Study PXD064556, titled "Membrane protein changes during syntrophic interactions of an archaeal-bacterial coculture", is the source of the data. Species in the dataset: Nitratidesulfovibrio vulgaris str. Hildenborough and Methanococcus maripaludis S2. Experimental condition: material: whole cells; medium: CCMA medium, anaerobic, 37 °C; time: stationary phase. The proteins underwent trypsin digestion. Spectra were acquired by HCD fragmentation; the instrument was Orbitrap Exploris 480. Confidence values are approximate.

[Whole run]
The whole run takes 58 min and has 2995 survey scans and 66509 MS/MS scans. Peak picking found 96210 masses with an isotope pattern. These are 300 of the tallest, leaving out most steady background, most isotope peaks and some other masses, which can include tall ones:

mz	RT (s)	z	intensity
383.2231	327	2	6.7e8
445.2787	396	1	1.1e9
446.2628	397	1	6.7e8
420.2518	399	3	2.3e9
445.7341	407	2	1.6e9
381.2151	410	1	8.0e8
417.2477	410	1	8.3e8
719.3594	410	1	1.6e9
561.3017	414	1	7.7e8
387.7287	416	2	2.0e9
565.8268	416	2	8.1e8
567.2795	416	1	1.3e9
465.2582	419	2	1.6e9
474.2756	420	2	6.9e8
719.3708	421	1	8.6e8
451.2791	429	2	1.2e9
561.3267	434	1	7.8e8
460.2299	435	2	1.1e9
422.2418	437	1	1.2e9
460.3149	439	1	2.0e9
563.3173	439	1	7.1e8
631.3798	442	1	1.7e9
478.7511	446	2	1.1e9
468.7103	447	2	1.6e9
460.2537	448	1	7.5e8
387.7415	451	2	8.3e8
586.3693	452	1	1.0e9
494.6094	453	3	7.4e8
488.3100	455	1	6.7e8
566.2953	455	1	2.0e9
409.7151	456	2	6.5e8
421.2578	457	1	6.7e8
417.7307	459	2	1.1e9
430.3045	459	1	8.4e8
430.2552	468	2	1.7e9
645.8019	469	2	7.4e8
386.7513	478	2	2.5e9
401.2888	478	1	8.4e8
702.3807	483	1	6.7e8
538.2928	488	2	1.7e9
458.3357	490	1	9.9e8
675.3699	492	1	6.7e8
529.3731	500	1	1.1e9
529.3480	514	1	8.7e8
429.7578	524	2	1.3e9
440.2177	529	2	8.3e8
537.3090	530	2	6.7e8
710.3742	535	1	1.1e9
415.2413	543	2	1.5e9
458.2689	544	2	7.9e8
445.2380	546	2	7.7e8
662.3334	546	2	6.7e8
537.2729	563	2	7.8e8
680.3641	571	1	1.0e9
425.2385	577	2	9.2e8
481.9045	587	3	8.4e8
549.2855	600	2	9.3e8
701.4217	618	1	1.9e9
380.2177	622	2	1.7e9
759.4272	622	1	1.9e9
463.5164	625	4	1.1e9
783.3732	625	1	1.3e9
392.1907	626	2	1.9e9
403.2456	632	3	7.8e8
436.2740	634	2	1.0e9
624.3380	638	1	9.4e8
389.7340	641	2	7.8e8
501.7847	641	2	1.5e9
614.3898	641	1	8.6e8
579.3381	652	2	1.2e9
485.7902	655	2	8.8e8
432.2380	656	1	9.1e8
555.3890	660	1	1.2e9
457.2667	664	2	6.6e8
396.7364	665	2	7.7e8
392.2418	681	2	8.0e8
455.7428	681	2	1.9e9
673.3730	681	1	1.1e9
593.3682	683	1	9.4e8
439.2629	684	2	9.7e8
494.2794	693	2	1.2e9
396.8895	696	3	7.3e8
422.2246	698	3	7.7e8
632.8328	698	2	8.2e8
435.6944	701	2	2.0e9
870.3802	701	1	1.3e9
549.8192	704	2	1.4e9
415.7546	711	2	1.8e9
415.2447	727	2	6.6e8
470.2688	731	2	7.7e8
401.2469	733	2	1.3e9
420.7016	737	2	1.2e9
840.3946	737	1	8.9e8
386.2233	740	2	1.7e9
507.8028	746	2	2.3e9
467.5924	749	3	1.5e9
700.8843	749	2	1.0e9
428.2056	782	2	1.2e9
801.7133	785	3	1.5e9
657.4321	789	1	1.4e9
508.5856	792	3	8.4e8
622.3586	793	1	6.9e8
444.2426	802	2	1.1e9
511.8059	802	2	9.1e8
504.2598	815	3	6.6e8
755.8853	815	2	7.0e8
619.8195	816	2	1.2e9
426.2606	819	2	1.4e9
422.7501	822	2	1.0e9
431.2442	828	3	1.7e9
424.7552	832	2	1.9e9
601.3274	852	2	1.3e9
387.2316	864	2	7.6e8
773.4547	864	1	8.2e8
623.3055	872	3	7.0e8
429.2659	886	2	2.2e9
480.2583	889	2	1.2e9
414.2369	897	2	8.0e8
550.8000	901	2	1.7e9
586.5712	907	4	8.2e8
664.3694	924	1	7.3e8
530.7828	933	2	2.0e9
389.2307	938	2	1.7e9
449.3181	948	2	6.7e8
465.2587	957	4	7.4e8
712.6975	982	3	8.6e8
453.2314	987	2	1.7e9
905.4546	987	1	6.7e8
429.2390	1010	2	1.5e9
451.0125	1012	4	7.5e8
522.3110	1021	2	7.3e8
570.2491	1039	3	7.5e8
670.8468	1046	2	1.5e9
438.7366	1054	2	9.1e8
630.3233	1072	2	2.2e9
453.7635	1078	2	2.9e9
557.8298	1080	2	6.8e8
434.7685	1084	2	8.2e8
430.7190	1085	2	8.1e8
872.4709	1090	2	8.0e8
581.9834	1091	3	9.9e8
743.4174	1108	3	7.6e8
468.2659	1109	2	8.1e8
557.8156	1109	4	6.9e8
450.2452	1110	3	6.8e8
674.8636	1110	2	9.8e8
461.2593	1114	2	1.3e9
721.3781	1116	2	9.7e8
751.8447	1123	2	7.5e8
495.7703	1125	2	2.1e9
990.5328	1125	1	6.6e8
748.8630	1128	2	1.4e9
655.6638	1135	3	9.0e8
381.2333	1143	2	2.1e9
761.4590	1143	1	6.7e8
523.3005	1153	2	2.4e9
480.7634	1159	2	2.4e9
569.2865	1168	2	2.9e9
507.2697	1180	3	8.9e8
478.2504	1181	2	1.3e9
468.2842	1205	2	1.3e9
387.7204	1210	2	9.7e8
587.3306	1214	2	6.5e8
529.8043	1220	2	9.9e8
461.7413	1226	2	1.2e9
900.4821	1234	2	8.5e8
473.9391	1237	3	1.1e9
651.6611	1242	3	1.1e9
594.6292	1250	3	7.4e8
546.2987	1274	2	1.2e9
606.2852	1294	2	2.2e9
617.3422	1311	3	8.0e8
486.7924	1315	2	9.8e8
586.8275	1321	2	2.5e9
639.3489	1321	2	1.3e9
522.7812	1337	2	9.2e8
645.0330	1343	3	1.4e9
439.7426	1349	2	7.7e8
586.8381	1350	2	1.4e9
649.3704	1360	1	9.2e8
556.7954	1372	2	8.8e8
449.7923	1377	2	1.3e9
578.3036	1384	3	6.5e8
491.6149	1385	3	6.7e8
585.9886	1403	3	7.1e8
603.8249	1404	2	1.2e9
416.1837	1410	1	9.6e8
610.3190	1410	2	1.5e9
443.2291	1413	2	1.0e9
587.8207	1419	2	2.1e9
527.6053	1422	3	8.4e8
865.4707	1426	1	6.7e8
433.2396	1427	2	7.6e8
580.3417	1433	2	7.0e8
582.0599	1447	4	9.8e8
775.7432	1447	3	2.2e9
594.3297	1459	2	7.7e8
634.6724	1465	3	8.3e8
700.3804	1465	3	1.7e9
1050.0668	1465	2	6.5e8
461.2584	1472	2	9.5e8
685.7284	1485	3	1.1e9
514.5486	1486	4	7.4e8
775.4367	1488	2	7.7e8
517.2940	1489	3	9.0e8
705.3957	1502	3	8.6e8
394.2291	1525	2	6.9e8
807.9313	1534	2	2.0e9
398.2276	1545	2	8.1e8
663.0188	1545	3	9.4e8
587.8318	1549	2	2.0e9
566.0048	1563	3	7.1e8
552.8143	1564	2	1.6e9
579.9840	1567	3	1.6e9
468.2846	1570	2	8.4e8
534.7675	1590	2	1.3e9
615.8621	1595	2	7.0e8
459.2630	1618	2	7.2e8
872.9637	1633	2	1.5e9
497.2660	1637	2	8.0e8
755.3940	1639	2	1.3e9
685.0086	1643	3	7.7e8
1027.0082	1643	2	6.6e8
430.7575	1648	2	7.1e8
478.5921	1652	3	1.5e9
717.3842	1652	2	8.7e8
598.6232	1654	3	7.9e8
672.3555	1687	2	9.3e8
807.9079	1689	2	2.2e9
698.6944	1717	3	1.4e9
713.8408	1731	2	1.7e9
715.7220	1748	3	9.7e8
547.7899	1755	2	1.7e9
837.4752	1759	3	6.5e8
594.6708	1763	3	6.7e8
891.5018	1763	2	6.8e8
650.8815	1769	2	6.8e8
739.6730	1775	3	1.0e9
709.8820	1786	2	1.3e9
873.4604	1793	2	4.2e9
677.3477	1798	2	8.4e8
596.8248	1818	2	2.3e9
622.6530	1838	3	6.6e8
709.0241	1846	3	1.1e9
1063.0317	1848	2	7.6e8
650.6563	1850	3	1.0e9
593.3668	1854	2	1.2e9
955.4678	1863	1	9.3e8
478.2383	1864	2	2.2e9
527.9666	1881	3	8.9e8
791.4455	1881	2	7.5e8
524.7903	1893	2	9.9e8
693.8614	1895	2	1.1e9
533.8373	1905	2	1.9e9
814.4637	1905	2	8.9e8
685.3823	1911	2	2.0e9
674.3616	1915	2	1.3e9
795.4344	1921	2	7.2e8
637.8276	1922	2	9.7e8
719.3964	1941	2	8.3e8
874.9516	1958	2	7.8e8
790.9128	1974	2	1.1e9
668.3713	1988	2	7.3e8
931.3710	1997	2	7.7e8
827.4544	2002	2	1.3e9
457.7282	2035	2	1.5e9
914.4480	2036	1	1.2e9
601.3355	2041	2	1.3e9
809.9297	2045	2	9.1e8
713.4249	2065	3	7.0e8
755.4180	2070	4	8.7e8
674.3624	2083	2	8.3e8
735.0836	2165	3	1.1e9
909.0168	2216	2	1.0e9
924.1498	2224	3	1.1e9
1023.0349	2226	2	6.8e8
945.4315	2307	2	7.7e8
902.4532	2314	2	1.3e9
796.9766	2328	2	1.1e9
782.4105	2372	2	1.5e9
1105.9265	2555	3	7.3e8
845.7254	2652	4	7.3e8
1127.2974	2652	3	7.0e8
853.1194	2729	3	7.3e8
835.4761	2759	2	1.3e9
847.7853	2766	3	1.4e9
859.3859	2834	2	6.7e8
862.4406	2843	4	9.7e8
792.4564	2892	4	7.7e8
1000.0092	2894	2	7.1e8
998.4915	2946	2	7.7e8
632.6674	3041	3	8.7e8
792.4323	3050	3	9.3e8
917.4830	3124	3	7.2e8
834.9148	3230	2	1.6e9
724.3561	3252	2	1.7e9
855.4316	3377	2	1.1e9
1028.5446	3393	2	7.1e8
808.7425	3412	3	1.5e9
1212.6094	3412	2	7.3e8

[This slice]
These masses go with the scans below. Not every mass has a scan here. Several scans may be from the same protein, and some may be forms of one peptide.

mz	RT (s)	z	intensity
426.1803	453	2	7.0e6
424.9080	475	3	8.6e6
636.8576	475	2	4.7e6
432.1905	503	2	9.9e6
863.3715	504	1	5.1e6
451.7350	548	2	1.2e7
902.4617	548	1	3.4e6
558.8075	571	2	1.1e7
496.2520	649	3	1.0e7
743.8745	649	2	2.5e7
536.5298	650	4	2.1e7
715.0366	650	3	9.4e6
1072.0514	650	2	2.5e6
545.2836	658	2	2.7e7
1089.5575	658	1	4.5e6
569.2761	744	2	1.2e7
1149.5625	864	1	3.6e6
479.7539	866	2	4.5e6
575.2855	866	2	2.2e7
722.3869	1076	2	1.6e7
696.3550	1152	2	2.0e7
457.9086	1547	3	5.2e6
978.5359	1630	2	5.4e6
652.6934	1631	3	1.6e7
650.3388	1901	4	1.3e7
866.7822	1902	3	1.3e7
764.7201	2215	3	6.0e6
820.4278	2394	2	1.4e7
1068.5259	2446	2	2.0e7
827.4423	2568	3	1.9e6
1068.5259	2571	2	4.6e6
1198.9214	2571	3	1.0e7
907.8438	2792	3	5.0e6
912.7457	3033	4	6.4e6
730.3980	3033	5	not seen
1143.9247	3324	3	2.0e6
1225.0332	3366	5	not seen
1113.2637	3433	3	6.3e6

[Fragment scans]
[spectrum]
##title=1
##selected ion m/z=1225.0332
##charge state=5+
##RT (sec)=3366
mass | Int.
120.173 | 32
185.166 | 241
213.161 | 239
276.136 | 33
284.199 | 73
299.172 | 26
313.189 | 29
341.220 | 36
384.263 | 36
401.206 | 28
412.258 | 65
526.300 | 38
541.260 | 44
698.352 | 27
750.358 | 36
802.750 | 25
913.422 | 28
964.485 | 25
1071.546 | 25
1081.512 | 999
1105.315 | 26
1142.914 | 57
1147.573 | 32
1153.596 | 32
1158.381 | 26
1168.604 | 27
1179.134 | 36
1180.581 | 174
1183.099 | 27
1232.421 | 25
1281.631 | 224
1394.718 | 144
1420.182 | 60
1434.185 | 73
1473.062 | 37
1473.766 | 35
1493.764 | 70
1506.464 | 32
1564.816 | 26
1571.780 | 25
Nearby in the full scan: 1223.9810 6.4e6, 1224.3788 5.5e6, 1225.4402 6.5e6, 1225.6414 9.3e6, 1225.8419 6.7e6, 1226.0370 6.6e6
Assigned peaks: none made
Likeliest peptide: unknown

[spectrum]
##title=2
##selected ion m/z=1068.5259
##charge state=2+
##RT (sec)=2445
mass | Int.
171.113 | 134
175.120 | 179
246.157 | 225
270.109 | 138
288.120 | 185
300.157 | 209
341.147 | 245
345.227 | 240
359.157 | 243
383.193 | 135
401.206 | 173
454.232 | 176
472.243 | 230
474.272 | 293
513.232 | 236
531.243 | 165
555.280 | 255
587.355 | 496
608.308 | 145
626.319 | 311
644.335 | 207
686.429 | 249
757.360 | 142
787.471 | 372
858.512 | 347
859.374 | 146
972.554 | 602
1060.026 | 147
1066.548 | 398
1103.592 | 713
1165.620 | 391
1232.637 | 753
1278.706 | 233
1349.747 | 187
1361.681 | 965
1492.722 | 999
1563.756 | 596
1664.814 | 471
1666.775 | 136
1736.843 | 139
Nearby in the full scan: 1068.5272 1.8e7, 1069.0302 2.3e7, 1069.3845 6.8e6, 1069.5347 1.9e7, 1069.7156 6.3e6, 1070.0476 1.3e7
Assigned peaks: y1 175.120, y2 246.157, y3 345.227, y4 474.272, y5 587.355, y6 686.429, y7 787.471, y8 858.512, y9 972.554, y10 1103.592, y11 1232.637, y12 1361.681, y13 1492.722, y14 1563.756, y15 1664.814, b2 171.113, b3 300.157, b4 401.206, b5 472.243, b7 644.335, y11-NH3++ 608.308, b4-H2O 383.193, b5-H2O 454.232, b6-H2O 555.280, b7-H2O 626.319, b8-H2O 757.360, internal GET-H2O 270.109, internal GET 288.120, internal GETA 359.157
Likeliest peptide: IGETATAMEEMNATVLEVAR [60%] / VAETATAMEEMNATVLEVAR [30%]
More than one sequence is compatible with the scan.

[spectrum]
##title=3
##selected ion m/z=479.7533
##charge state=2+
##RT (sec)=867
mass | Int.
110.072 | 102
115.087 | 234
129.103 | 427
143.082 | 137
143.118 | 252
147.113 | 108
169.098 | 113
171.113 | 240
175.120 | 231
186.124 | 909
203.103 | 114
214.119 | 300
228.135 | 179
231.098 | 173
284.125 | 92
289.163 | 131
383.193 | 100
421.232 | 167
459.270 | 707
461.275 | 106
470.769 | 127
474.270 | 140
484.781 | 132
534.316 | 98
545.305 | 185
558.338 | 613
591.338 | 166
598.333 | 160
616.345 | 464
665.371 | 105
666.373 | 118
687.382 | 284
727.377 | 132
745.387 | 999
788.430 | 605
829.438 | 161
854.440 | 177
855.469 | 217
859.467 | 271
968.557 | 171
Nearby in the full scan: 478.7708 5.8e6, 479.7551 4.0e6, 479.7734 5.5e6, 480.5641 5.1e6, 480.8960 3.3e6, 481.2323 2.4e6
Assigned peaks: y1 175.120, y4 474.270, y5 545.305, y6 616.345, y7 745.387, b2 214.119, y6-H2O 598.333, y7-H2O 727.377, a2 186.124
Likeliest peptide: NVEAAALDR [99%]
Protein: Methyl-accepting chemotaxis protein (DVU_1975, Q72AL7, Nitratidesulfovibrio vulgaris)
Probable co-eluting peptide: VATEVGLGGR (2+), giving b2 171.113, y3 289.163, y5 459.270, y6 558.338, y7 687.382, y8 788.430, y9 859.467

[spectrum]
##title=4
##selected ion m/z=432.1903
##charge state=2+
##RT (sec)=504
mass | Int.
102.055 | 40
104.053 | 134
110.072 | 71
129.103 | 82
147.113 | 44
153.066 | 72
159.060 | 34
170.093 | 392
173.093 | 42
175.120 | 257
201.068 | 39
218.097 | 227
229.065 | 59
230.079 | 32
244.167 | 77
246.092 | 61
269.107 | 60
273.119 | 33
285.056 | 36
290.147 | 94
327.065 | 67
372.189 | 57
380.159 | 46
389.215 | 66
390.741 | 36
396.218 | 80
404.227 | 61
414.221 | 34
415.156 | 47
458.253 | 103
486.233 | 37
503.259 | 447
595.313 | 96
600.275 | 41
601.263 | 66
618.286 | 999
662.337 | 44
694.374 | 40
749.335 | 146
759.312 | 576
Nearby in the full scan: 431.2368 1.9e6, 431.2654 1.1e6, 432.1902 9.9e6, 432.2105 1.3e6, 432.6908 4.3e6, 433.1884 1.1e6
Assigned peaks: y1 175.120, y2 290.147, y3 389.215, y4 503.259, y5 618.286, y6 749.335, b2 246.092, y2-NH3 273.119, y3-NH3 372.189, y4-NH3 486.233, y5-H2O 600.275, y5-NH3 601.263, b2-NH3 229.065, a2 218.097, internal DN 230.079, imm. M 104.053
Likeliest peptide: NMDNVDR [99%]
Protein: Methyl-accepting chemotaxis protein (DVU_1975, Q72AL7, Nitratidesulfovibrio vulgaris)

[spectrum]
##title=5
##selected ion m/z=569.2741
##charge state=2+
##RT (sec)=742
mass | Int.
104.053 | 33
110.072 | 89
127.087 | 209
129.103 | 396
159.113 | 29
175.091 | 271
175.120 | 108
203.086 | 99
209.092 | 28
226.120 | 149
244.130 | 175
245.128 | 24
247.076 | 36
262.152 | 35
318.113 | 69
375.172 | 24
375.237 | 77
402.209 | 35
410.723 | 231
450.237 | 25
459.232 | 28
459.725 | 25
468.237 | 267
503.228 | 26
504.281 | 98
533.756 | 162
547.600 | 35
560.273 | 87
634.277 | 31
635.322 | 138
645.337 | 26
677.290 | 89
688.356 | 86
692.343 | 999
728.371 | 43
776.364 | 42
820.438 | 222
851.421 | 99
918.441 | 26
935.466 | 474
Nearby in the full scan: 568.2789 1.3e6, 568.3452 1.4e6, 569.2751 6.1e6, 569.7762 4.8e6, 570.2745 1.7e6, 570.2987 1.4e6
Assigned peaks: y1 175.120, y2 262.152, y3 375.237, y4 504.281, y5 635.322, y6 692.343, y7 820.438, y7++ 410.723, y8 935.466, y8++ 468.237, y9++ 533.756, b2 203.086, b3 318.113, b5 503.228, b6 634.277, y2-NH3 245.128, y7-NH3++ 402.209, y8-NH3 918.441, y8-H2O++ 459.232, y8-NH3++ 459.725, a2 175.091, p-H2O++ 560.273, internal DK 244.130, internal MD 247.076, internal MDK 375.172, imm. M 104.053
Likeliest peptide: AMDKGMELSR [99%]
Protein: Methyl-accepting chemotaxis protein (DVU_1975, Q72AL7, Nitratidesulfovibrio vulgaris)

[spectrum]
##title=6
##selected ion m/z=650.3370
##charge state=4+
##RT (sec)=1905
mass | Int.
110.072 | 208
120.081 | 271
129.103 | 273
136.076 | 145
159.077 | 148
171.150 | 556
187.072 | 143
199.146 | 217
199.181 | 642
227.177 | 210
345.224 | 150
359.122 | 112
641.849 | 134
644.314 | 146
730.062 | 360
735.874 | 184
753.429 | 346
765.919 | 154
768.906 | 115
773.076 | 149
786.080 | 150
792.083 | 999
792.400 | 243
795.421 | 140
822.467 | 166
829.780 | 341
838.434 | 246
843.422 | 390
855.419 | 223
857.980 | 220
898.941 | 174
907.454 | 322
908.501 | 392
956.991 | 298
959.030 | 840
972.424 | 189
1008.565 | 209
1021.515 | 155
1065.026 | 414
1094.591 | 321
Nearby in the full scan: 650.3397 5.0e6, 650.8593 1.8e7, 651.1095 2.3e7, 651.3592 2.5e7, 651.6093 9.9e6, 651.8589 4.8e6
Assigned peaks: y3 345.224, y8 972.424, y13++ 735.874, y15++ 843.422, y16++ 907.454, y17++ 956.991, y18++ 1021.515, y19++ 1065.026, b2 199.146, y16-NH3++ 898.941, a2 171.150, imm. H 110.072
Likeliest peptide: VVTGISEVQSQSVALKHDMEDLGR [90%]
Protein: Methyl-accepting chemotaxis protein (DVU_1975, Q72AL7, Nitratidesulfovibrio vulgaris)

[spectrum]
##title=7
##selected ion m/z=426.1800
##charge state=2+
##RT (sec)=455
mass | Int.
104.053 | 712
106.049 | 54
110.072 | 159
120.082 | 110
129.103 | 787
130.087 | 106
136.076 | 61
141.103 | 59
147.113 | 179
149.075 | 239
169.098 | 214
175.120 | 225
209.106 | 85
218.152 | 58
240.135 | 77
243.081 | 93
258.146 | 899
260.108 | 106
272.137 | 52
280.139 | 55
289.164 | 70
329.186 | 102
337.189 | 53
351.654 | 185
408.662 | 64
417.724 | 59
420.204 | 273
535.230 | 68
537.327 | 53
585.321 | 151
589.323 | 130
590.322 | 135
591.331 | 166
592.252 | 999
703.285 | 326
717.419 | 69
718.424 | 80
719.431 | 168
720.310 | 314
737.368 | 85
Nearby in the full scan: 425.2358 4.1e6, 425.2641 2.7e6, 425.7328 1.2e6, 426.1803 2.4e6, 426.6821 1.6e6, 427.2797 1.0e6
Assigned peaks: y1 175.120, y2 289.164, y3 420.204, y4 535.230, y5 592.252, y6 720.310, b2 260.108, y2-NH3 272.137, y6-NH3 703.285, y6-H2O++ 351.654, b2-NH3 243.081, imm. M 104.053
Likeliest peptide: MQGDMNR [99%]
Protein: Methyl-accepting chemotaxis protein (DVU_1975, Q72AL7, Nitratidesulfovibrio vulgaris)

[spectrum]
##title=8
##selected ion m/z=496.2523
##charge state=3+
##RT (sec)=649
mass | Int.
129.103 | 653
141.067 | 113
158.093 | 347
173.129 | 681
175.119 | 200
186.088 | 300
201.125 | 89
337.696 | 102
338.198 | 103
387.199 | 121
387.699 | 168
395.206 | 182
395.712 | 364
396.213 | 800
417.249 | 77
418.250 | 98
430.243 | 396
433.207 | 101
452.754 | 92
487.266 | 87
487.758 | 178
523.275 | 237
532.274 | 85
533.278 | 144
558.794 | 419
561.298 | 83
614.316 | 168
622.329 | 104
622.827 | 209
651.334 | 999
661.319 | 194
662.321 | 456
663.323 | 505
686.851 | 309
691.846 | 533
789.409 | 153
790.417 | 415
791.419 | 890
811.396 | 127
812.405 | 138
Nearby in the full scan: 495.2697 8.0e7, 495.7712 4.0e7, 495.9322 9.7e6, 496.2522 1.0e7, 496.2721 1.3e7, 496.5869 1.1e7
Assigned peaks: y1 175.119, y7++ 430.243, y8++ 487.758, y9++ 523.275, y10++ 558.794, y11++ 622.827, y12++ 651.334, y13++ 686.851, b2 186.088, y11-NH3++ 614.316, a2 158.093
Likeliest peptide: NAGQAADIAENTRR [99%]
Protein: Methyl-accepting chemotaxis protein (DVU_1975, Q72AL7, Nitratidesulfovibrio vulgaris)
Probable co-eluting peptide: SIKEDIER (2+), giving b2 201.125, y3 417.249, y4 532.274, y5 661.319, y6 789.409

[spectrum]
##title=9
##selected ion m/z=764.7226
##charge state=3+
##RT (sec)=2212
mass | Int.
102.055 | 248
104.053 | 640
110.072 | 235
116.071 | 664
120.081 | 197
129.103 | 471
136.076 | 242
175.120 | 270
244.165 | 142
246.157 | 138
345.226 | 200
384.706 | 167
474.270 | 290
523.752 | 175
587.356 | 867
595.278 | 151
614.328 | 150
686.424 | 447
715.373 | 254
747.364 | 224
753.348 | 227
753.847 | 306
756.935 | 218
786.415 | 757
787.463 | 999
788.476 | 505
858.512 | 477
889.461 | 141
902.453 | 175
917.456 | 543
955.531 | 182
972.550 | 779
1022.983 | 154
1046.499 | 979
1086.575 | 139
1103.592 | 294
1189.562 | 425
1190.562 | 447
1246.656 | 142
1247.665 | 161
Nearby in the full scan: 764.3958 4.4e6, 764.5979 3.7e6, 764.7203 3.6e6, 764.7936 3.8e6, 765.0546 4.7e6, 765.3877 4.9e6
Assigned peaks: y1 175.120, y2 246.157, y3 345.226, y4 474.270, y5 587.356, y6 686.424, y7 787.463, y8 858.512, y9 972.550, y10 1103.592, y11 1246.656, b6 614.328, b7 715.373, b8 786.415, b9 917.456, b10 1046.499, b10++ 523.752, b11 1189.562, b11++ 595.278, b14++ 753.348, y9-NH3 955.531, y10-NH3 1086.575, b2-NH3++ 120.081, b8-H2O++ 384.706, a9 889.461, imm. E 102.055, imm. M 104.053, b14++ iso1 753.847, b11 iso1 1190.562, y11 iso1 1247.665
Likeliest peptide: RVGETATAMEE(me)MNATVLEVAR [90%]
Protein: Methyl-accepting chemotaxis protein (DVU_1975, Q72AL7, Nitratidesulfovibrio vulgaris)

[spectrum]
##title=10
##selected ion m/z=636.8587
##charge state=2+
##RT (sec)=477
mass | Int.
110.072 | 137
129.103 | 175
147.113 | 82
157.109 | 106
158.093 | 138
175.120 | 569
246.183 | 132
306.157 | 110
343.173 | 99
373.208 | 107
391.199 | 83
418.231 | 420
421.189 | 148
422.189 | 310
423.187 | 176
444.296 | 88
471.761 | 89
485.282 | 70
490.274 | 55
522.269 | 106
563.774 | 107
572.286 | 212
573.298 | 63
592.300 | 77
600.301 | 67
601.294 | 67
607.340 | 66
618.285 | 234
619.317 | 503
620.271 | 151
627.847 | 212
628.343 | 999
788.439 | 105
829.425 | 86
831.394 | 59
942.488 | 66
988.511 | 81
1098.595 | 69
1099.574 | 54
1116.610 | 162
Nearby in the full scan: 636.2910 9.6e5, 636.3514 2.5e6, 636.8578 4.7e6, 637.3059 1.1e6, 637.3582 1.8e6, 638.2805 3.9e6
Assigned peaks: y1 175.120, y4 444.296, y8 788.439, y10 988.511, y11 1116.610, b4 485.282, b8 829.425, b9 942.488, b9++ 471.761, b11 1098.595, y1-H2O 157.109, y1-NH3 158.093, y11-NH3 1099.574, p-H2O++ 627.847, p-NH3++ 628.343
Likeliest peptide: RKAESGAEIVGR [99%]
Protein: Methyl-accepting chemotaxis protein (DVU_1975, Q72AL7, Nitratidesulfovibrio vulgaris)

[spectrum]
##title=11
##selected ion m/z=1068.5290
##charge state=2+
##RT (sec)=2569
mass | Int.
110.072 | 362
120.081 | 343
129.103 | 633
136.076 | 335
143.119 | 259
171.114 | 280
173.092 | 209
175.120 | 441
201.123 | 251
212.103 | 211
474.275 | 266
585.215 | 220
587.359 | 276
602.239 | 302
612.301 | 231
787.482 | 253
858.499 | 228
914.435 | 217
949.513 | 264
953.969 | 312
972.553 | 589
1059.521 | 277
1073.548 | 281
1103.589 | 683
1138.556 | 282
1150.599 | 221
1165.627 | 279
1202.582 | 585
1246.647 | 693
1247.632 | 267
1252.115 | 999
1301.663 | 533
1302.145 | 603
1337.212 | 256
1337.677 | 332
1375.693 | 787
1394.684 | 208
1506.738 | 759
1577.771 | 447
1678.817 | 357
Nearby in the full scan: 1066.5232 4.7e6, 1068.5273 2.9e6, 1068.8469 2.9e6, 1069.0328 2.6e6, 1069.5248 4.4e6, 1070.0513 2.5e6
Against scan 9, the neutral mass is about 156.10 Da lighter. Recurring here: that scan's y1, y4, y5, y8, y9, y10 and y11.
Assigned peaks: y1 175.120, y4 474.275, y5 587.359, y7 787.482, y8 858.499, y9 972.553, y10 1103.589, y11 1246.647, y12 1375.693, y13 1506.738, y14 1577.771, y15 1678.817, b7-H2O 612.301, a2 129.103, p-H2O++ 1059.521, internal VA-CO 143.119, internal VA 171.114, internal TA 173.092, internal TV 201.123
Likeliest peptide: VGETATAMEE(me)MNATVLEVAR [90%]
Protein: Methyl-accepting chemotaxis protein (DVU_1975, Q72AL7, Nitratidesulfovibrio vulgaris)

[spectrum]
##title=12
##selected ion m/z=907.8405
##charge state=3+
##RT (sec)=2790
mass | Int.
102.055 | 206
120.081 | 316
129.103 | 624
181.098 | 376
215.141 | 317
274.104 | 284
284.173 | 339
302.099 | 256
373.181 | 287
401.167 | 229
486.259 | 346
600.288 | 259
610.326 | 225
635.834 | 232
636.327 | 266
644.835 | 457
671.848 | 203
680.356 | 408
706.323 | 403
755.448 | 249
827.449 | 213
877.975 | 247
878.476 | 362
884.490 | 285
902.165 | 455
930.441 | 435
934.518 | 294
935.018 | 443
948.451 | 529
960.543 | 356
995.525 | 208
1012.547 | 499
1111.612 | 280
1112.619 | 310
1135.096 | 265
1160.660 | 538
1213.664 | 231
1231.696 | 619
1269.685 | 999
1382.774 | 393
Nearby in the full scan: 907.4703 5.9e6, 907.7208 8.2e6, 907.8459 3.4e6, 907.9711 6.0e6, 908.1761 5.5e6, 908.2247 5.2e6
Assigned peaks: y8 960.543, y10 1160.660, y11 1231.696, y21++ 1112.619, b11++ 610.326, y1-H2O 129.103, b12-H2O++ 644.835, b13-H2O++ 680.356, p-NH3+++ 902.165, internal DAS 274.104, imm. E 102.055
Likeliest peptide: QQLQHIIATDASAIASIESNIEKLK [60%]
Protein: Methyl-accepting chemotaxis protein (DVU_1975, Q72AL7, Nitratidesulfovibrio vulgaris), if the peptide is right
Probable co-eluting peptide: EIKWDFEPTAAAGDEVITGDVIGTVQETASIVHK (4+), giving y2 284.173, y7 755.448, y8 884.490, b7 948.451, y9 1012.547, y10 1111.612, y12 1269.685, y13 1382.774

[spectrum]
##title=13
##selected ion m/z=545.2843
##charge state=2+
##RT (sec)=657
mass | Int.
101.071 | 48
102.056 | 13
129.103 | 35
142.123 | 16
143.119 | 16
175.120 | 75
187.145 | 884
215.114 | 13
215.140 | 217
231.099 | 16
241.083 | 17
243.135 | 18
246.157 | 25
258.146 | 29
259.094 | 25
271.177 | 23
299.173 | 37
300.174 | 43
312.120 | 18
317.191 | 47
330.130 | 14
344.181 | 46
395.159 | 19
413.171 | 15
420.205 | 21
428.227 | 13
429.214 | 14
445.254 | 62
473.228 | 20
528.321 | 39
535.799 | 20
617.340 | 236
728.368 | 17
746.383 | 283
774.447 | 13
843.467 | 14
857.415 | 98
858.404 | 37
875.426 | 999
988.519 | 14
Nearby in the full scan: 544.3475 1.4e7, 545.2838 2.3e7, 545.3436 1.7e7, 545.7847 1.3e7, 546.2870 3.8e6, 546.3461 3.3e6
Assigned peaks: y1 175.120, y2 246.157, y3 317.191, y4 445.254, y6 617.340, y7 746.383, y8 875.426, y9 988.519, b2 215.140, b3 344.181, b4 473.228, y4-NH3 428.227, y7-H2O 728.368, y8-H2O 857.415, y8-NH3 858.404, y8-H2O++ 429.214, a2 187.145, internal EE-CO 231.099, internal EE-H2O 241.083, internal IE 243.135, internal EE 259.094, internal EEA-H2O 312.120, internal EEA 330.130, imm. Q 101.071, imm. E 102.056
Likeliest peptide: TIEEATQAAR [99%]
Protein: Methyl-accepting chemotaxis protein (DVU_1975, Q72AL7, Nitratidesulfovibrio vulgaris)

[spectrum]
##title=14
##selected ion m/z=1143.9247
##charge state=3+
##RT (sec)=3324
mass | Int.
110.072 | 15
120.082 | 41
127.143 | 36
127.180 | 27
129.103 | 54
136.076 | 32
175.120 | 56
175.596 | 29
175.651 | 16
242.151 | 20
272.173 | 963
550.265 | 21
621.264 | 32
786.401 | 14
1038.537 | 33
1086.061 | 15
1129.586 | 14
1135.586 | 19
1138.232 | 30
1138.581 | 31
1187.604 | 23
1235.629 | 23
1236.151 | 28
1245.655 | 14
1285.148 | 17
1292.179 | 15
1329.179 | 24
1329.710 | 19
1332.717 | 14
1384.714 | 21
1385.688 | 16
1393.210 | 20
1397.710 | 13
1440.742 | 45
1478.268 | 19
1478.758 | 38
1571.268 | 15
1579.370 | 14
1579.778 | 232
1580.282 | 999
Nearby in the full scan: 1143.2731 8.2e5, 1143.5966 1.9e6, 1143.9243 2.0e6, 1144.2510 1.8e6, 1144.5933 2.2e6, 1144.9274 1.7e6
Assigned peaks: none made
Likeliest peptide: not identified

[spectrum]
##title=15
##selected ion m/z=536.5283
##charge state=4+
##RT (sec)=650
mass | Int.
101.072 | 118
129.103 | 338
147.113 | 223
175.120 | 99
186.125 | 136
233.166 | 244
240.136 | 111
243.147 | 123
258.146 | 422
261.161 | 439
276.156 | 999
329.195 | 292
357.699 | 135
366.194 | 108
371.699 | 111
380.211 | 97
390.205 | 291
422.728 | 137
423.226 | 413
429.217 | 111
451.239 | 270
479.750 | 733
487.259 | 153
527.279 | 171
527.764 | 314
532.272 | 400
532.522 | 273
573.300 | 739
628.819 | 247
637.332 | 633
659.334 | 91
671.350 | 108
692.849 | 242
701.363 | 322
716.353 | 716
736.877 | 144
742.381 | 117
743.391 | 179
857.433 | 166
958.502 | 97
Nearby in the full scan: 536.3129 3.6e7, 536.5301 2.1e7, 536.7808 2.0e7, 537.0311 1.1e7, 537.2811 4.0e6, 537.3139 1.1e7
Assigned peaks: y1 175.120, y6++ 366.194, y8++ 487.259, y10++ 573.300, y11++ 637.332, y12++ 701.363, y13++ 736.877, b5 671.350, b6 742.381, b6++ 371.699, y11-NH3++ 628.819, y12-NH3++ 692.849, p-NH3++++ 532.272, imm. Q 101.072, p-NH3++++ iso1 532.522
Likeliest peptide: RKEQEAQQATLEAEEARR [90%]
Protein: Methyl-accepting chemotaxis protein (DVU_1975, Q72AL7, Nitratidesulfovibrio vulgaris)

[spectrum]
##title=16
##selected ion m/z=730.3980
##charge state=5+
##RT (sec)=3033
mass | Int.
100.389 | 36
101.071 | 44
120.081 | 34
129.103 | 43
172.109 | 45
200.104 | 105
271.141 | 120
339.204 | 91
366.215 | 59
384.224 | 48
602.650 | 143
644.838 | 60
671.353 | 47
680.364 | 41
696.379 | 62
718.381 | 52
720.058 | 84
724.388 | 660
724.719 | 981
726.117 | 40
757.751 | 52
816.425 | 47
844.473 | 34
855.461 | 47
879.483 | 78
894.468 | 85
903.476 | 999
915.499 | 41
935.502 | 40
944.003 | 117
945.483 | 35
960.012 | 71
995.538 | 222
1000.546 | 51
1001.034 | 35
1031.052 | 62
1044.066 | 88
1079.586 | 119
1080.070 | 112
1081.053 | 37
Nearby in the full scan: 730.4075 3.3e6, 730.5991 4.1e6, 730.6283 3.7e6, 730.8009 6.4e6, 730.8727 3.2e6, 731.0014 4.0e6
Assigned peaks: y8 945.483, y15++ 879.483, y16++ 944.003, y17++ 1000.546, y18++ 1044.066, y18+++ 696.379, y19++ 1079.586, y19+++ 720.058, y20+++ 757.751, y6-H2O 671.353, y16-NH3++ 935.502, b7-NH3 844.473, b8-NH3 915.499, b12-H2O++ 644.838, b13-H2O++ 680.364, b16-NH3++ 816.425, a1 101.071
Likeliest peptide: QQLQHIIATDASAIASIESNIEKLKQQLQDSAR [60%]
Protein: Methyl-accepting chemotaxis protein (DVU_1975, Q72AL7, Nitratidesulfovibrio vulgaris), if the peptide is right

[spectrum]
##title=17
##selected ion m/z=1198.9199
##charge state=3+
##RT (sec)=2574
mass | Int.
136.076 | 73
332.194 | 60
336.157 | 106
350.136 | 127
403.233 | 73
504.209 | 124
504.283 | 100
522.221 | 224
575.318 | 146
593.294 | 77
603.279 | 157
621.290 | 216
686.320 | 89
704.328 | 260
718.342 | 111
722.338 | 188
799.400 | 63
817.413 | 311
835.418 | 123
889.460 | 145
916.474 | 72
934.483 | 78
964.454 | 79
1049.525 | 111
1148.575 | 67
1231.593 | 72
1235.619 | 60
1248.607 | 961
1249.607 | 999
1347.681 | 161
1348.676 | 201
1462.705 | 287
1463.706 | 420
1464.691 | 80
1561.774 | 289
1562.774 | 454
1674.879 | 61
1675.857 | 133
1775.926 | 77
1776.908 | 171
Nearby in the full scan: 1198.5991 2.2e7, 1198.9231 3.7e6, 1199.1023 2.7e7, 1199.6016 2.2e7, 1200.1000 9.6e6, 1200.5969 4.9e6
Assigned peaks: y9 964.454, y11 1148.575, y12 1235.619, y14 1463.706, y23-NH3++ 1231.593
Likeliest peptide: GIATASEQQSAASEEINKSVEQ(deam)VSAISAETAQAMR picked at isotope +1 [30%] / GIATASEQQSAASEEIN(deam)KSVEQVSAISAETAQAMR picked at isotope +1 [15%] / GIATASEQQSAASEEINKSVEQVSAISAETAQAMR picked at isotope +2 [5%]
The 1 Da shift has two readings: isotope or deamidation.
Protein: Methyl-accepting chemotaxis protein (DVU_1975, Q72AL7, Nitratidesulfovibrio vulgaris), if the peptide is right

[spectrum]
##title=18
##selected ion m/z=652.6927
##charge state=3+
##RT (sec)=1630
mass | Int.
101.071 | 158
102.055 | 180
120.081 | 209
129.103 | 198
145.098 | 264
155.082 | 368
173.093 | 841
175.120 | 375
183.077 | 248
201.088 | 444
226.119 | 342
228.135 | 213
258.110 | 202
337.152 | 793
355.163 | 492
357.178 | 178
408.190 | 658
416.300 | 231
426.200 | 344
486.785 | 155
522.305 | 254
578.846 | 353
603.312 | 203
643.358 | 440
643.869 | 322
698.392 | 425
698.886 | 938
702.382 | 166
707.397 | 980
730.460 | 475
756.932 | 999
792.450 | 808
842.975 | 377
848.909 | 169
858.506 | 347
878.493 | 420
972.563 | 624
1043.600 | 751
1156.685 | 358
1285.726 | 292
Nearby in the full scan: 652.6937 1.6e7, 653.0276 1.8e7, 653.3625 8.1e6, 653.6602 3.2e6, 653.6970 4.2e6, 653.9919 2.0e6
Assigned peaks: y1 175.120, y3 416.300, y6 730.460, y8 972.563, y8++ 486.785, y9 1043.600, y9++ 522.305, y10 1156.685, y10++ 578.846, y11 1285.726, y12++ 707.397, y13++ 756.932, y14++ 792.450, y15++ 842.975, y16++ 878.493, b2 201.088, y12-H2O++ 698.392, y12-NH3++ 698.886, b2-H2O 183.077, b4-H2O 355.163, b5-H2O 426.200, a1 102.055, a2 173.093, internal VQ 228.135, internal QE 258.110, internal VQE 357.178, imm. Q 101.071
Likeliest peptide: EAATAVQELANQSQVLKR [99%]
Protein: Methyl-accepting chemotaxis protein (DVU_1975, Q72AL7, Nitratidesulfovibrio vulgaris)

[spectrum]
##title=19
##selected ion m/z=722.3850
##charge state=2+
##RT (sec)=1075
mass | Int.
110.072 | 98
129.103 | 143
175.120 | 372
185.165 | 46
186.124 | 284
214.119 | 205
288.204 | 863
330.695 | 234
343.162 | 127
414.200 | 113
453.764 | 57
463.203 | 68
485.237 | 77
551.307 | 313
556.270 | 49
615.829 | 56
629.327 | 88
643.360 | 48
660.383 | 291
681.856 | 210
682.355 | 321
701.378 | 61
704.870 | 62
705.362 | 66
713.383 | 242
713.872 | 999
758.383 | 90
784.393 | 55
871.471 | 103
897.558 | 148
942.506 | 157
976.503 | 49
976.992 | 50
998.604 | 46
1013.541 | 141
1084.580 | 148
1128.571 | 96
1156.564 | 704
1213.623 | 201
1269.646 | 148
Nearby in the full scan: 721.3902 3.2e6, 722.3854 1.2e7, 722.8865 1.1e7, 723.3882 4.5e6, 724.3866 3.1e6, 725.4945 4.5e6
Assigned peaks: y1 175.120, y2 288.204, y5 660.383, y10++ 551.307, y11++ 615.829, b2 214.119, b3 343.162, b4 414.200, b5 485.237, b6 556.270, b8 784.393, b11 1156.564, b12 1269.646, y5-NH3 643.360, y6-NH3 758.383, y7-NH3 871.471, y8-NH3 942.506, y9-NH3 1013.541, y10-NH3 1084.580, y11-NH3 1213.623, a2 186.124, a11 1128.571, p-H2O++ 713.383, p-NH3++ 713.872
Likeliest peptide: NVEAAALDRSEIR [99%]
Protein: Methyl-accepting chemotaxis protein (DVU_1975, Q72AL7, Nitratidesulfovibrio vulgaris)

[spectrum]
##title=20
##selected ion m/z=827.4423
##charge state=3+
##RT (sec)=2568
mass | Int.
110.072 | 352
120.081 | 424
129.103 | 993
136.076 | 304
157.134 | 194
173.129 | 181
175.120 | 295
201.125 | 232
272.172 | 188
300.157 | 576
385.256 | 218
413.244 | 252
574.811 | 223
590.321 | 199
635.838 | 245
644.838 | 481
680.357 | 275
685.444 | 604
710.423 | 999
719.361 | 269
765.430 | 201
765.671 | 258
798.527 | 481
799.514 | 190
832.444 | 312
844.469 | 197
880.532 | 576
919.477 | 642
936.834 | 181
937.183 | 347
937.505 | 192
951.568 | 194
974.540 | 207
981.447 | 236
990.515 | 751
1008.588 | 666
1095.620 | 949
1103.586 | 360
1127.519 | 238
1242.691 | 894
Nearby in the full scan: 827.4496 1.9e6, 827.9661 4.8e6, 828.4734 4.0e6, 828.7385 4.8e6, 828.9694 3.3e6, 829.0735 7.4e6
Assigned peaks: y5 590.321, y6 719.361, y7 832.444, y8 919.477, y9 990.515, b10++ 574.811, y1-H2O 129.103, b7-NH3 844.469, b12-H2O++ 644.838, b13-H2O++ 680.357, imm. H 110.072
Likeliest peptide: QQLQHIIATDASAIASIESNIEK [90%]
Protein: Methyl-accepting chemotaxis protein (DVU_1975, Q72AL7, Nitratidesulfovibrio vulgaris)

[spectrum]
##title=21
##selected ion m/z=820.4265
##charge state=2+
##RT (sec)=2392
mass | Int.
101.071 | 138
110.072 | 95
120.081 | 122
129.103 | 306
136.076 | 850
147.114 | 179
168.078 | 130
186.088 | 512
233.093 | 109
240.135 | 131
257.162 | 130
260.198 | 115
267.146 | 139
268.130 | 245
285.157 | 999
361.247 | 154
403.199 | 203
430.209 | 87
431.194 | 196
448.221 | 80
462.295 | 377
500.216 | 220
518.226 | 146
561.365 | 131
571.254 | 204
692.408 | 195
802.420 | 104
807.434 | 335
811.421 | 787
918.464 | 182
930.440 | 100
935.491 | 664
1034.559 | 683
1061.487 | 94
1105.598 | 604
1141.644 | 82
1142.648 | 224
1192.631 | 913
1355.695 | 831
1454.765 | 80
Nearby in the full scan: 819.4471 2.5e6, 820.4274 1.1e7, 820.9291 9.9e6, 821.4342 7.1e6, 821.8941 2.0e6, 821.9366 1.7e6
Assigned peaks: y1 147.114, y2 260.198, y3 361.247, y4 462.295, y5 561.365, y6 692.408, y7 807.434, y8 935.491, y9 1034.559, y10 1105.598, y11 1192.631, y12 1355.695, y13 1454.765, b2 186.088, b3 285.157, b4 448.221, y1-H2O 129.103, y8-NH3 918.464, b2-H2O 168.078, b3-H2O 267.146, b3-NH3 268.130, b4-H2O 430.209, b4-NH3 431.194, b5-NH3 518.226, b9-H2O 930.440, b10-H2O 1061.487, a1 101.071, a3 257.162, p-H2O++ 811.421, imm. Y 136.076
Likeliest peptide: QGVYSAVQDMVTTLK [99%]
Protein: Methyl-accepting chemotaxis protein (DVU_1975, Q72AL7, Nitratidesulfovibrio vulgaris)

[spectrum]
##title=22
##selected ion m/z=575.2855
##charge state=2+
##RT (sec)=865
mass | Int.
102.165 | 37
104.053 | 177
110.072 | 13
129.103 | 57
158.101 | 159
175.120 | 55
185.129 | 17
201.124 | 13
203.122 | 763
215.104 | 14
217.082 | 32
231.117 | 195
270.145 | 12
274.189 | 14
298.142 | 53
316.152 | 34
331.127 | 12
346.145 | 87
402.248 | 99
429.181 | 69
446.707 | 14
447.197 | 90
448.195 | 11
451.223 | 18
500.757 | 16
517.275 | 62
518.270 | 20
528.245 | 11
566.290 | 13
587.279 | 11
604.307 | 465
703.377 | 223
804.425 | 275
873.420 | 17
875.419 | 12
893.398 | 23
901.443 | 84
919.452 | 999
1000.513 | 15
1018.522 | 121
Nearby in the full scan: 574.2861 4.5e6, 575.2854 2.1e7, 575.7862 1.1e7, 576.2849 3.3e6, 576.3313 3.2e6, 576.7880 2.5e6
Assigned peaks: y1 175.120, y2 274.189, y3 402.248, y4 517.275, y5 604.307, y6 703.377, y7 804.425, y8 919.452, y9 1018.522, b2 231.117, b3 346.145, b4 447.197, y5-NH3 587.279, y8-H2O 901.443, y8-H2O++ 451.223, y9-H2O 1000.513, y9-H2O++ 500.757, b4-H2O 429.181, a2 203.122, internal TV 201.124, internal VD 215.104, internal DT 217.082, internal VDT-H2O 298.142, internal VDT 316.152, internal SDQ 331.127, imm. M 104.053
Likeliest peptide: MVDTVSDQVR [99%]
Protein: Methyl-accepting chemotaxis protein (DVU_1975, Q72AL7, Nitratidesulfovibrio vulgaris)

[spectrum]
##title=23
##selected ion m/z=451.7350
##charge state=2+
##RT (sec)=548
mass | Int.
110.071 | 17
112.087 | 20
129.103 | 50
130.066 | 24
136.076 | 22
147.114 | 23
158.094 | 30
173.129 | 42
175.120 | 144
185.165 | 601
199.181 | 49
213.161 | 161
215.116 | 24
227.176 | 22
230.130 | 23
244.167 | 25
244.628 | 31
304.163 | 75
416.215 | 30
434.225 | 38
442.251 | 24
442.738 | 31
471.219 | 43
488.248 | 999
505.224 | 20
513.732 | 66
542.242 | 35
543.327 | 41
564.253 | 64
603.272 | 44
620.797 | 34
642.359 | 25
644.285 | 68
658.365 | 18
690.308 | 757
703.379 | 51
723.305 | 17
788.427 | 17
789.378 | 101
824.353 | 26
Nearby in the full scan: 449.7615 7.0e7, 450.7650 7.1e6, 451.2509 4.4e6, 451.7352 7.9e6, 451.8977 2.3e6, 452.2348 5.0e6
Assigned peaks: y1 175.120, y2 304.163, y4 488.248, y4++ 244.628, y5 603.272, y6 690.308, y7 789.378, b2 213.161, y1-NH3 158.094, y4-NH3 471.219, a2 185.165, imm. R-NH3 112.087
Likeliest peptide: LVSDPSER [99%]
Protein: Methyl-accepting chemotaxis protein (DVU_1975, Q72AL7, Nitratidesulfovibrio vulgaris)

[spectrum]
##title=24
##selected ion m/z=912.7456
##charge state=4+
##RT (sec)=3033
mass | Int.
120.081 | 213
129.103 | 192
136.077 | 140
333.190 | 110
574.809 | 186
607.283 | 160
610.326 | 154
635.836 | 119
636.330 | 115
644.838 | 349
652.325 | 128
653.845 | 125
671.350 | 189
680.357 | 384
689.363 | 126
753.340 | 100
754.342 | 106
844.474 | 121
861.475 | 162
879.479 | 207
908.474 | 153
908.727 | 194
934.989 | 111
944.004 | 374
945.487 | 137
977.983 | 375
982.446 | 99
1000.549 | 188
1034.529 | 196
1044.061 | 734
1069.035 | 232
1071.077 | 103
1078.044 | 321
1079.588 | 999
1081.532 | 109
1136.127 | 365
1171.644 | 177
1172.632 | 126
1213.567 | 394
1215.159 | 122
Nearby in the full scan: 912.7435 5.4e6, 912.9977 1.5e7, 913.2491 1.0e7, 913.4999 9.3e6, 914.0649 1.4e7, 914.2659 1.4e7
Assigned peaks: y3 333.190, y6 689.363, y8 945.487, y15++ 879.479, y16++ 944.004, y17++ 1000.549, y18++ 1044.061, y19++ 1079.588, y20++ 1136.127, y21++ 1171.644, y22++ 1215.159, b10++ 574.809, b11++ 610.326, b12++ 653.845, y6-H2O 671.350, y16-H2O++ 934.989, y19-NH3++ 1071.077, b7-NH3 844.474, b12-H2O++ 644.838, b13-H2O++ 680.357
Likeliest peptide: QQLQHIIATDASAIASIESNIEKLKQQLQDSAR [90%]
Protein: Methyl-accepting chemotaxis protein (DVU_1975, Q72AL7, Nitratidesulfovibrio vulgaris)

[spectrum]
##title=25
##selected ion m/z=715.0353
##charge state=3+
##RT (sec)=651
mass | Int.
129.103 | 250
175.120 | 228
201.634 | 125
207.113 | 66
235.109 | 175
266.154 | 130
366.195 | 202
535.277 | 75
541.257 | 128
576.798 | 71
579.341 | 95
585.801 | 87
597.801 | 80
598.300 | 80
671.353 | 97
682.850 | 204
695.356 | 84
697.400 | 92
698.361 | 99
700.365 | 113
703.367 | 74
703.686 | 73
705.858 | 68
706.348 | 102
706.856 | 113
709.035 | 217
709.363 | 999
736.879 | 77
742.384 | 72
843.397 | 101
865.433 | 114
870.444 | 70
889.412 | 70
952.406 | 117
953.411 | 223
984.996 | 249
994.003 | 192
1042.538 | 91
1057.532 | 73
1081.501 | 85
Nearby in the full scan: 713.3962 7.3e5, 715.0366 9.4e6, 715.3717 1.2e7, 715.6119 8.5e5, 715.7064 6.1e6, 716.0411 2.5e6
The same neutral mass as scan 15, at another charge and at about the same time. Shared peaks include scan 15's b5, b6, y1, y6++ and y13++.
Assigned peaks: y1 175.120, y3++ 201.634, y4++ 266.154, y6++ 366.195, y13++ 736.879, y15++ 865.433, y17++ 994.003, b5 671.353, b6 742.384, b7 870.444, b9++ 535.277, b10++ 585.801, b12++ 706.856, b17++ 984.996, y7-NH3 843.397, y9-NH3 1057.532, b10-H2O++ 576.798, p-H2O+++ 709.035, p-NH3+++ 709.363
Likeliest peptide: RKEQEAQQATLEAEEARR [99%]
Protein: Methyl-accepting chemotaxis protein (DVU_1975, Q72AL7, Nitratidesulfovibrio vulgaris)

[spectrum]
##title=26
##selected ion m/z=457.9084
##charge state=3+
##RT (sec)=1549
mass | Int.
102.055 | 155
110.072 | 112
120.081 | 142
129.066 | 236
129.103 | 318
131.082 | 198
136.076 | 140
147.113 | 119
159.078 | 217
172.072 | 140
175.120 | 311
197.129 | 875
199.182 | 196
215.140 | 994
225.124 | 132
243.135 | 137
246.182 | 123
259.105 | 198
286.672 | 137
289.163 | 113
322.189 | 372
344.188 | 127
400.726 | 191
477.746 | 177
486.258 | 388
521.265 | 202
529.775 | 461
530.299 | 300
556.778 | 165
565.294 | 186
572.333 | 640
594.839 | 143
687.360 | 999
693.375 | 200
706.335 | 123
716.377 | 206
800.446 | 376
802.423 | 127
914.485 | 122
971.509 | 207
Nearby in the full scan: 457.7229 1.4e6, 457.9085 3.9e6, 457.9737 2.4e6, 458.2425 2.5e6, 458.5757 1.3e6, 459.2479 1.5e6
Assigned peaks: y1 175.120, y2 322.189, y4 572.333, y4++ 286.672, y5 687.360, y5++ 344.188, y6 800.446, y6++ 400.726, y7 914.485, y8 971.509, y8++ 486.258, y9++ 529.775, y10++ 565.294, b2 243.135, y8-NH3++ 477.746, y9-NH3++ 521.265, y10-NH3++ 556.778, b2-H2O 225.124, a1 102.055, a2 215.140, internal AS-CO 131.082, internal AS 159.078, internal GN 172.072, internal SGN 259.105, imm. H 110.072, imm. F 120.081
Likeliest peptide: EIASGNLDIHFR [99%]
Protein: Methyl-accepting chemotaxis protein (DVU_1975, Q72AL7, Nitratidesulfovibrio vulgaris)

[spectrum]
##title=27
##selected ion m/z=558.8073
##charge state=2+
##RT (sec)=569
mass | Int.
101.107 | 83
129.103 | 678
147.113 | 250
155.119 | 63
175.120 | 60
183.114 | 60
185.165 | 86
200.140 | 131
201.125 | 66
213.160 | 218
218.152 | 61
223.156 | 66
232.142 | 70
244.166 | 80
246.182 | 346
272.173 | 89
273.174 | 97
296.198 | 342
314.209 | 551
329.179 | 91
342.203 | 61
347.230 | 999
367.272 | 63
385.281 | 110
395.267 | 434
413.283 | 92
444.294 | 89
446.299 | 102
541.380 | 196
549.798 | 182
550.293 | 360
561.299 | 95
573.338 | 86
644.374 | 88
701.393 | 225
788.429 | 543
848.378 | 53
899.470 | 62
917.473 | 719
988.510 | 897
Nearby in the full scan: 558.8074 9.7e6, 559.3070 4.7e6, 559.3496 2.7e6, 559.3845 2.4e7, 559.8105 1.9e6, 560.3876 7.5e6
Against scan 10, this peptide measures about 156.10 Da lighter. Shared peaks include scan 10's y1, y4, y8 and y10. Shifted by that mass: scan 10's b4 to 329.179 (b3 here).
Assigned peaks: y1 175.120, y2 232.142, y4 444.294, y5 573.338, y6 644.374, y7 701.393, y8 788.429, y9 917.473, y10 988.510, b2 200.140, b3 329.179, y9-H2O 899.470, b2-NH3 183.114, a1 101.107, p-H2O++ 549.798, p-NH3++ 550.293, internal IV-CO 185.165, internal IV 213.160, internal EIV 342.203
Likeliest peptide: KAESGAEIVGR [99%]
Protein: Methyl-accepting chemotaxis protein (DVU_1975, Q72AL7, Nitratidesulfovibrio vulgaris)

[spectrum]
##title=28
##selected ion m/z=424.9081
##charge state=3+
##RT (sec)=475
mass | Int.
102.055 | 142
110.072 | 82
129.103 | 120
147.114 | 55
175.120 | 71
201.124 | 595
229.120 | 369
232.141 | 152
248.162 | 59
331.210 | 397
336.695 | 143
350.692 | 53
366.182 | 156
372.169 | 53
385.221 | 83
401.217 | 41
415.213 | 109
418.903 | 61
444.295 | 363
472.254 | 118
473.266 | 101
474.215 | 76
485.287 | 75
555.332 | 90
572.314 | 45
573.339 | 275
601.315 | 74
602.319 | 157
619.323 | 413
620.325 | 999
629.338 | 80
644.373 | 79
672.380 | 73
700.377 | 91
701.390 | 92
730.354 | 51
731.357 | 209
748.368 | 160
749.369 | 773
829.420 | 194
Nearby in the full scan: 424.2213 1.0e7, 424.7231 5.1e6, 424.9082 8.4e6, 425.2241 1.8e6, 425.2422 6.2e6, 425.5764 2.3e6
The same neutral mass as scan 10, in a different charge state and at about the same time. The peaks in common include scan 10's b4, b8, y1 and y4.
Assigned peaks: y1 175.120, y2 232.141, y3 331.210, y4 444.295, y5 573.339, y6 644.373, b4 485.287, b5 572.314, b6 629.338, b7 700.377, b7++ 350.692, b8 829.420, b8++ 415.213, y5-H2O 555.332, a7 672.380, p-H2O+++ 418.903, imm. E 102.055
Likeliest peptide: RKAESGAEIVGR [99%]
Protein: Methyl-accepting chemotaxis protein (DVU_1975, Q72AL7, Nitratidesulfovibrio vulgaris)

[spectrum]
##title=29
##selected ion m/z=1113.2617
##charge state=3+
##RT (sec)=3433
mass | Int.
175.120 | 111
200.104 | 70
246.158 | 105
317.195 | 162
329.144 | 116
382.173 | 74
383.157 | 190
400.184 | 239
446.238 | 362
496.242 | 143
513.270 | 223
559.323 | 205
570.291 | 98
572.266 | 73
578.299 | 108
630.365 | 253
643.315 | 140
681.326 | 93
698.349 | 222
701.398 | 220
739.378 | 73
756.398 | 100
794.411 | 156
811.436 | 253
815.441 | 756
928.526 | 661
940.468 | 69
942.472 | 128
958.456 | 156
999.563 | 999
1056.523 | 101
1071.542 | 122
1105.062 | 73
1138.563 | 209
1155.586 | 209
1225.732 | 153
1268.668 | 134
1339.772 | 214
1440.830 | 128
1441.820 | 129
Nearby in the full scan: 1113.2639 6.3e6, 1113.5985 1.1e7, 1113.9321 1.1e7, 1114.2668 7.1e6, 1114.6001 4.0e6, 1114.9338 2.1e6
Assigned peaks: y1 175.120, y2 246.158, y3 317.195, y4 446.238, y5 559.323, y6 630.365, y7 701.398, y8 815.441, y9 928.526, y10 999.563, y12 1225.732, y13 1339.772, y14 1440.830, b2 200.104, b3 329.144, b4 400.184, b5 513.270, b6 570.291, b7 698.349, b8 811.436, b9 942.472, b10 1056.523, b11 1155.586, b12 1268.668, b4-H2O 382.173, b4-NH3 383.157, b5-NH3 496.242, b7-NH3 681.326, b8-NH3 794.411, b11-NH3 1138.563
Likeliest peptide: QAEAIGQIMNVISDIADQTNLLALNAAIEAAR [99%]
Protein: Methyl-accepting chemotaxis protein (DVU_1975, Q72AL7, Nitratidesulfovibrio vulgaris)

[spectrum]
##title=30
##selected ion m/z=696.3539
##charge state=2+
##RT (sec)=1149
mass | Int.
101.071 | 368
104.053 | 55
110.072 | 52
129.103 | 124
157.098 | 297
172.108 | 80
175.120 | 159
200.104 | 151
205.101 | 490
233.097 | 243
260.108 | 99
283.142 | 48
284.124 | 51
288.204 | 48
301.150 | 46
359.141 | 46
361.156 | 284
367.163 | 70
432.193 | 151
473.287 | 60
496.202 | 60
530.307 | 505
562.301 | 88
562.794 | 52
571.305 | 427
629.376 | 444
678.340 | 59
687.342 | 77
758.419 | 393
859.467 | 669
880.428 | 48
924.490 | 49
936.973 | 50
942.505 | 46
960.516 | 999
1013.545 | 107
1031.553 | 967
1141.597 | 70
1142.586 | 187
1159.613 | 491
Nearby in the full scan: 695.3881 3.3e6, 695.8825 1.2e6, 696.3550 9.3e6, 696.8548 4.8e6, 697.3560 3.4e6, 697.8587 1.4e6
Assigned peaks: y1 175.120, y2 288.204, y4 473.287, y5 530.307, y6 629.376, y7 758.419, y8 859.467, y9 960.516, y10 1031.553, y11 1159.613, b2 233.097, b3 361.156, b4 432.193, y9-H2O 942.505, y10-H2O 1013.545, y11-H2O 1141.597, y11-NH3 1142.586, y11-H2O++ 571.305, a2 205.101, internal VG-CO 129.103, internal VG 157.098, internal QA-CO 172.108, internal QA 200.104, internal MQ 260.108, internal QAT-H2O 283.142, internal QAT 301.150, imm. Q 101.071, imm. M 104.053
Likeliest peptide: TMQATTEVGNAIR [99%]
Protein: Methyl-accepting chemotaxis protein (DVU_1975, Q72AL7, Nitratidesulfovibrio vulgaris)

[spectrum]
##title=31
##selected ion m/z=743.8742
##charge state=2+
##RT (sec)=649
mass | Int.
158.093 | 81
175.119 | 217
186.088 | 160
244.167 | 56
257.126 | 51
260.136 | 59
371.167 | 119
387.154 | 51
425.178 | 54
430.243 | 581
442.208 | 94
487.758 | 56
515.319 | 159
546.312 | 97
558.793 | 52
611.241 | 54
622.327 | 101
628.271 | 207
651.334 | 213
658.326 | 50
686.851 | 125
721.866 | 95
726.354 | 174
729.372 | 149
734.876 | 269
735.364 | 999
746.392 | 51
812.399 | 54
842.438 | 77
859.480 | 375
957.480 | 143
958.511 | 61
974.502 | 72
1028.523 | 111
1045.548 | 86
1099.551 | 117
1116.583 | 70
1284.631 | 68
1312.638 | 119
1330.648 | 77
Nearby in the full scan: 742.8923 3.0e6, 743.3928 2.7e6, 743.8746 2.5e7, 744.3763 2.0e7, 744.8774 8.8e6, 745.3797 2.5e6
Same neutral mass as scan 8, at another charge and at about the same time. Recurring here: that scan's b2, y1, y7++, y8++, y10++, y12++ and y13++.
Assigned peaks: y1 175.119, y4 546.312, y6 746.392, y7 859.480, y7++ 430.243, y8 974.502, y8++ 487.758, y9 1045.548, y10 1116.583, y10++ 558.793, y12++ 651.334, y13++ 686.851, b2 186.088, b4 371.167, b5 442.208, b7 628.271, b9 812.399, b13 1312.638, y5-NH3 658.326, y6-NH3 729.372, y7-NH3 842.438, y8-NH3 957.480, y9-NH3 1028.523, y10-NH3 1099.551, y12-NH3 1284.631, b5-NH3 425.178, b7-NH3 611.241, a2 158.093, p-H2O++ 734.876, p-NH3++ 735.364, internal AGQ 257.126
Likeliest peptide: NAGQAADIAENTRR [99%]
Protein: Methyl-accepting chemotaxis protein (DVU_1975, Q72AL7, Nitratidesulfovibrio vulgaris)

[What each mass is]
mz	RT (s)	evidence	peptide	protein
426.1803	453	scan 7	MQGDMNR	Methyl-accepting chemotaxis protein (Q72AL7)
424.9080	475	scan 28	RKAESGAEIVGR	Methyl-accepting chemotaxis protein (Q72AL7)
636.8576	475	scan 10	RKAESGAEIVGR	Methyl-accepting chemotaxis protein (Q72AL7)
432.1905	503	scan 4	NMDNVDR	Methyl-accepting chemotaxis protein (Q72AL7)
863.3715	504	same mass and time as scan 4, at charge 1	NMDNVDR	Methyl-accepting chemotaxis protein (Q72AL7)
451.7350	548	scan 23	LVSDPSER	Methyl-accepting chemotaxis protein (Q72AL7)
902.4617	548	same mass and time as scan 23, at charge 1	LVSDPSER	Methyl-accepting chemotaxis protein (Q72AL7)
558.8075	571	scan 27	KAESGAEIVGR	Methyl-accepting chemotaxis protein (Q72AL7)
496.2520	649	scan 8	NAGQAADIAENTRR	Methyl-accepting chemotaxis protein (Q72AL7)
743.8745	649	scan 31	NAGQAADIAENTRR	Methyl-accepting chemotaxis protein (Q72AL7)
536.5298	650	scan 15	RKEQEAQQATLEAEEARR	Methyl-accepting chemotaxis protein (Q72AL7)
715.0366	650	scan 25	RKEQEAQQATLEAEEARR	Methyl-accepting chemotaxis protein (Q72AL7)
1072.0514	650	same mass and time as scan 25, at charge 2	RKEQEAQQATLEAEEARR	Methyl-accepting chemotaxis protein (Q72AL7)
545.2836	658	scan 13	TIEEATQAAR	Methyl-accepting chemotaxis protein (Q72AL7)
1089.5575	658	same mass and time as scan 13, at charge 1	TIEEATQAAR	Methyl-accepting chemotaxis protein (Q72AL7)
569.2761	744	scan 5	AMDKGMELSR	Methyl-accepting chemotaxis protein (Q72AL7)
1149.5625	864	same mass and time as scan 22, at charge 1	MVDTVSDQVR	Methyl-accepting chemotaxis protein (Q72AL7)
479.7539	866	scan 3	NVEAAALDR	Methyl-accepting chemotaxis protein (Q72AL7)
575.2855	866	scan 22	MVDTVSDQVR	Methyl-accepting chemotaxis protein (Q72AL7)
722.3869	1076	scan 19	NVEAAALDRSEIR	Methyl-accepting chemotaxis protein (Q72AL7)
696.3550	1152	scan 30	TMQATTEVGNAIR	Methyl-accepting chemotaxis protein (Q72AL7)
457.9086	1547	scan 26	EIASGNLDIHFR	Methyl-accepting chemotaxis protein (Q72AL7)
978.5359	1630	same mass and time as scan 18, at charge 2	EAATAVQELANQSQVLKR	Methyl-accepting chemotaxis protein (Q72AL7)
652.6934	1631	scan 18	EAATAVQELANQSQVLKR	Methyl-accepting chemotaxis protein (Q72AL7)
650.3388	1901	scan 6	VVTGISEVQSQSVALKHDMEDLGR	Methyl-accepting chemotaxis protein (Q72AL7)
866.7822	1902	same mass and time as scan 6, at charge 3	VVTGISEVQSQSVALKHDMEDLGR	Methyl-accepting chemotaxis protein (Q72AL7)
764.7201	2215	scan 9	RVGETATAMEE(me)MNATVLEVAR	Methyl-accepting chemotaxis protein (Q72AL7)
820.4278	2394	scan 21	QGVYSAVQDMVTTLK	Methyl-accepting chemotaxis protein (Q72AL7)
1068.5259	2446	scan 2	IGETATAMEEMNATVLEVAR (uncertain)	-
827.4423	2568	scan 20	QQLQHIIATDASAIASIESNIEK	Methyl-accepting chemotaxis protein (Q72AL7)
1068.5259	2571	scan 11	VGETATAMEE(me)MNATVLEVAR	Methyl-accepting chemotaxis protein (Q72AL7)
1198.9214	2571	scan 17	GIATASEQQSAASEEINKSVEQ(deam)VSAISAETAQAMR picked at isotope +1 (only a guess)	Methyl-accepting chemotaxis protein (Q72AL7), if the peptide is right
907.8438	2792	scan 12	QQLQHIIATDASAIASIESNIEKLK (uncertain)	Methyl-accepting chemotaxis protein (Q72AL7), if the peptide is right
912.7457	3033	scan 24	QQLQHIIATDASAIASIESNIEKLKQQLQDSAR	Methyl-accepting chemotaxis protein (Q72AL7)
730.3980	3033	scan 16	QQLQHIIATDASAIASIESNIEKLKQQLQDSAR (uncertain)	Methyl-accepting chemotaxis protein (Q72AL7), if the peptide is right
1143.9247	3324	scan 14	unknown	-
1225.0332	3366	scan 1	unknown	-
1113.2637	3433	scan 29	QAEAIGQIMNVISDIADQTNLLALNAAIEAAR	Methyl-accepting chemotaxis protein (Q72AL7)

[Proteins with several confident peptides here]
- Scans 3, 4, 5, 6, 7, 8, 9, 10, 11, 13, 15, 18, 19, 20, 21, 22, 23, 24, 25, 26, 27, 28, 29, 30 and 31: 22 peptides of Methyl-accepting chemotaxis protein (DVU_1975, Q72AL7, Nitratidesulfovibrio vulgaris). These scans cover residues 75-81, 85-117, 122-129, 145-154, 158-170, 248-259, 265-279, 294-311, 359-460, 482-494, 503-509, 513-522, 534-543 and 579-596 of its 604 residues. Scans 12, 16 and 17 may belong here too.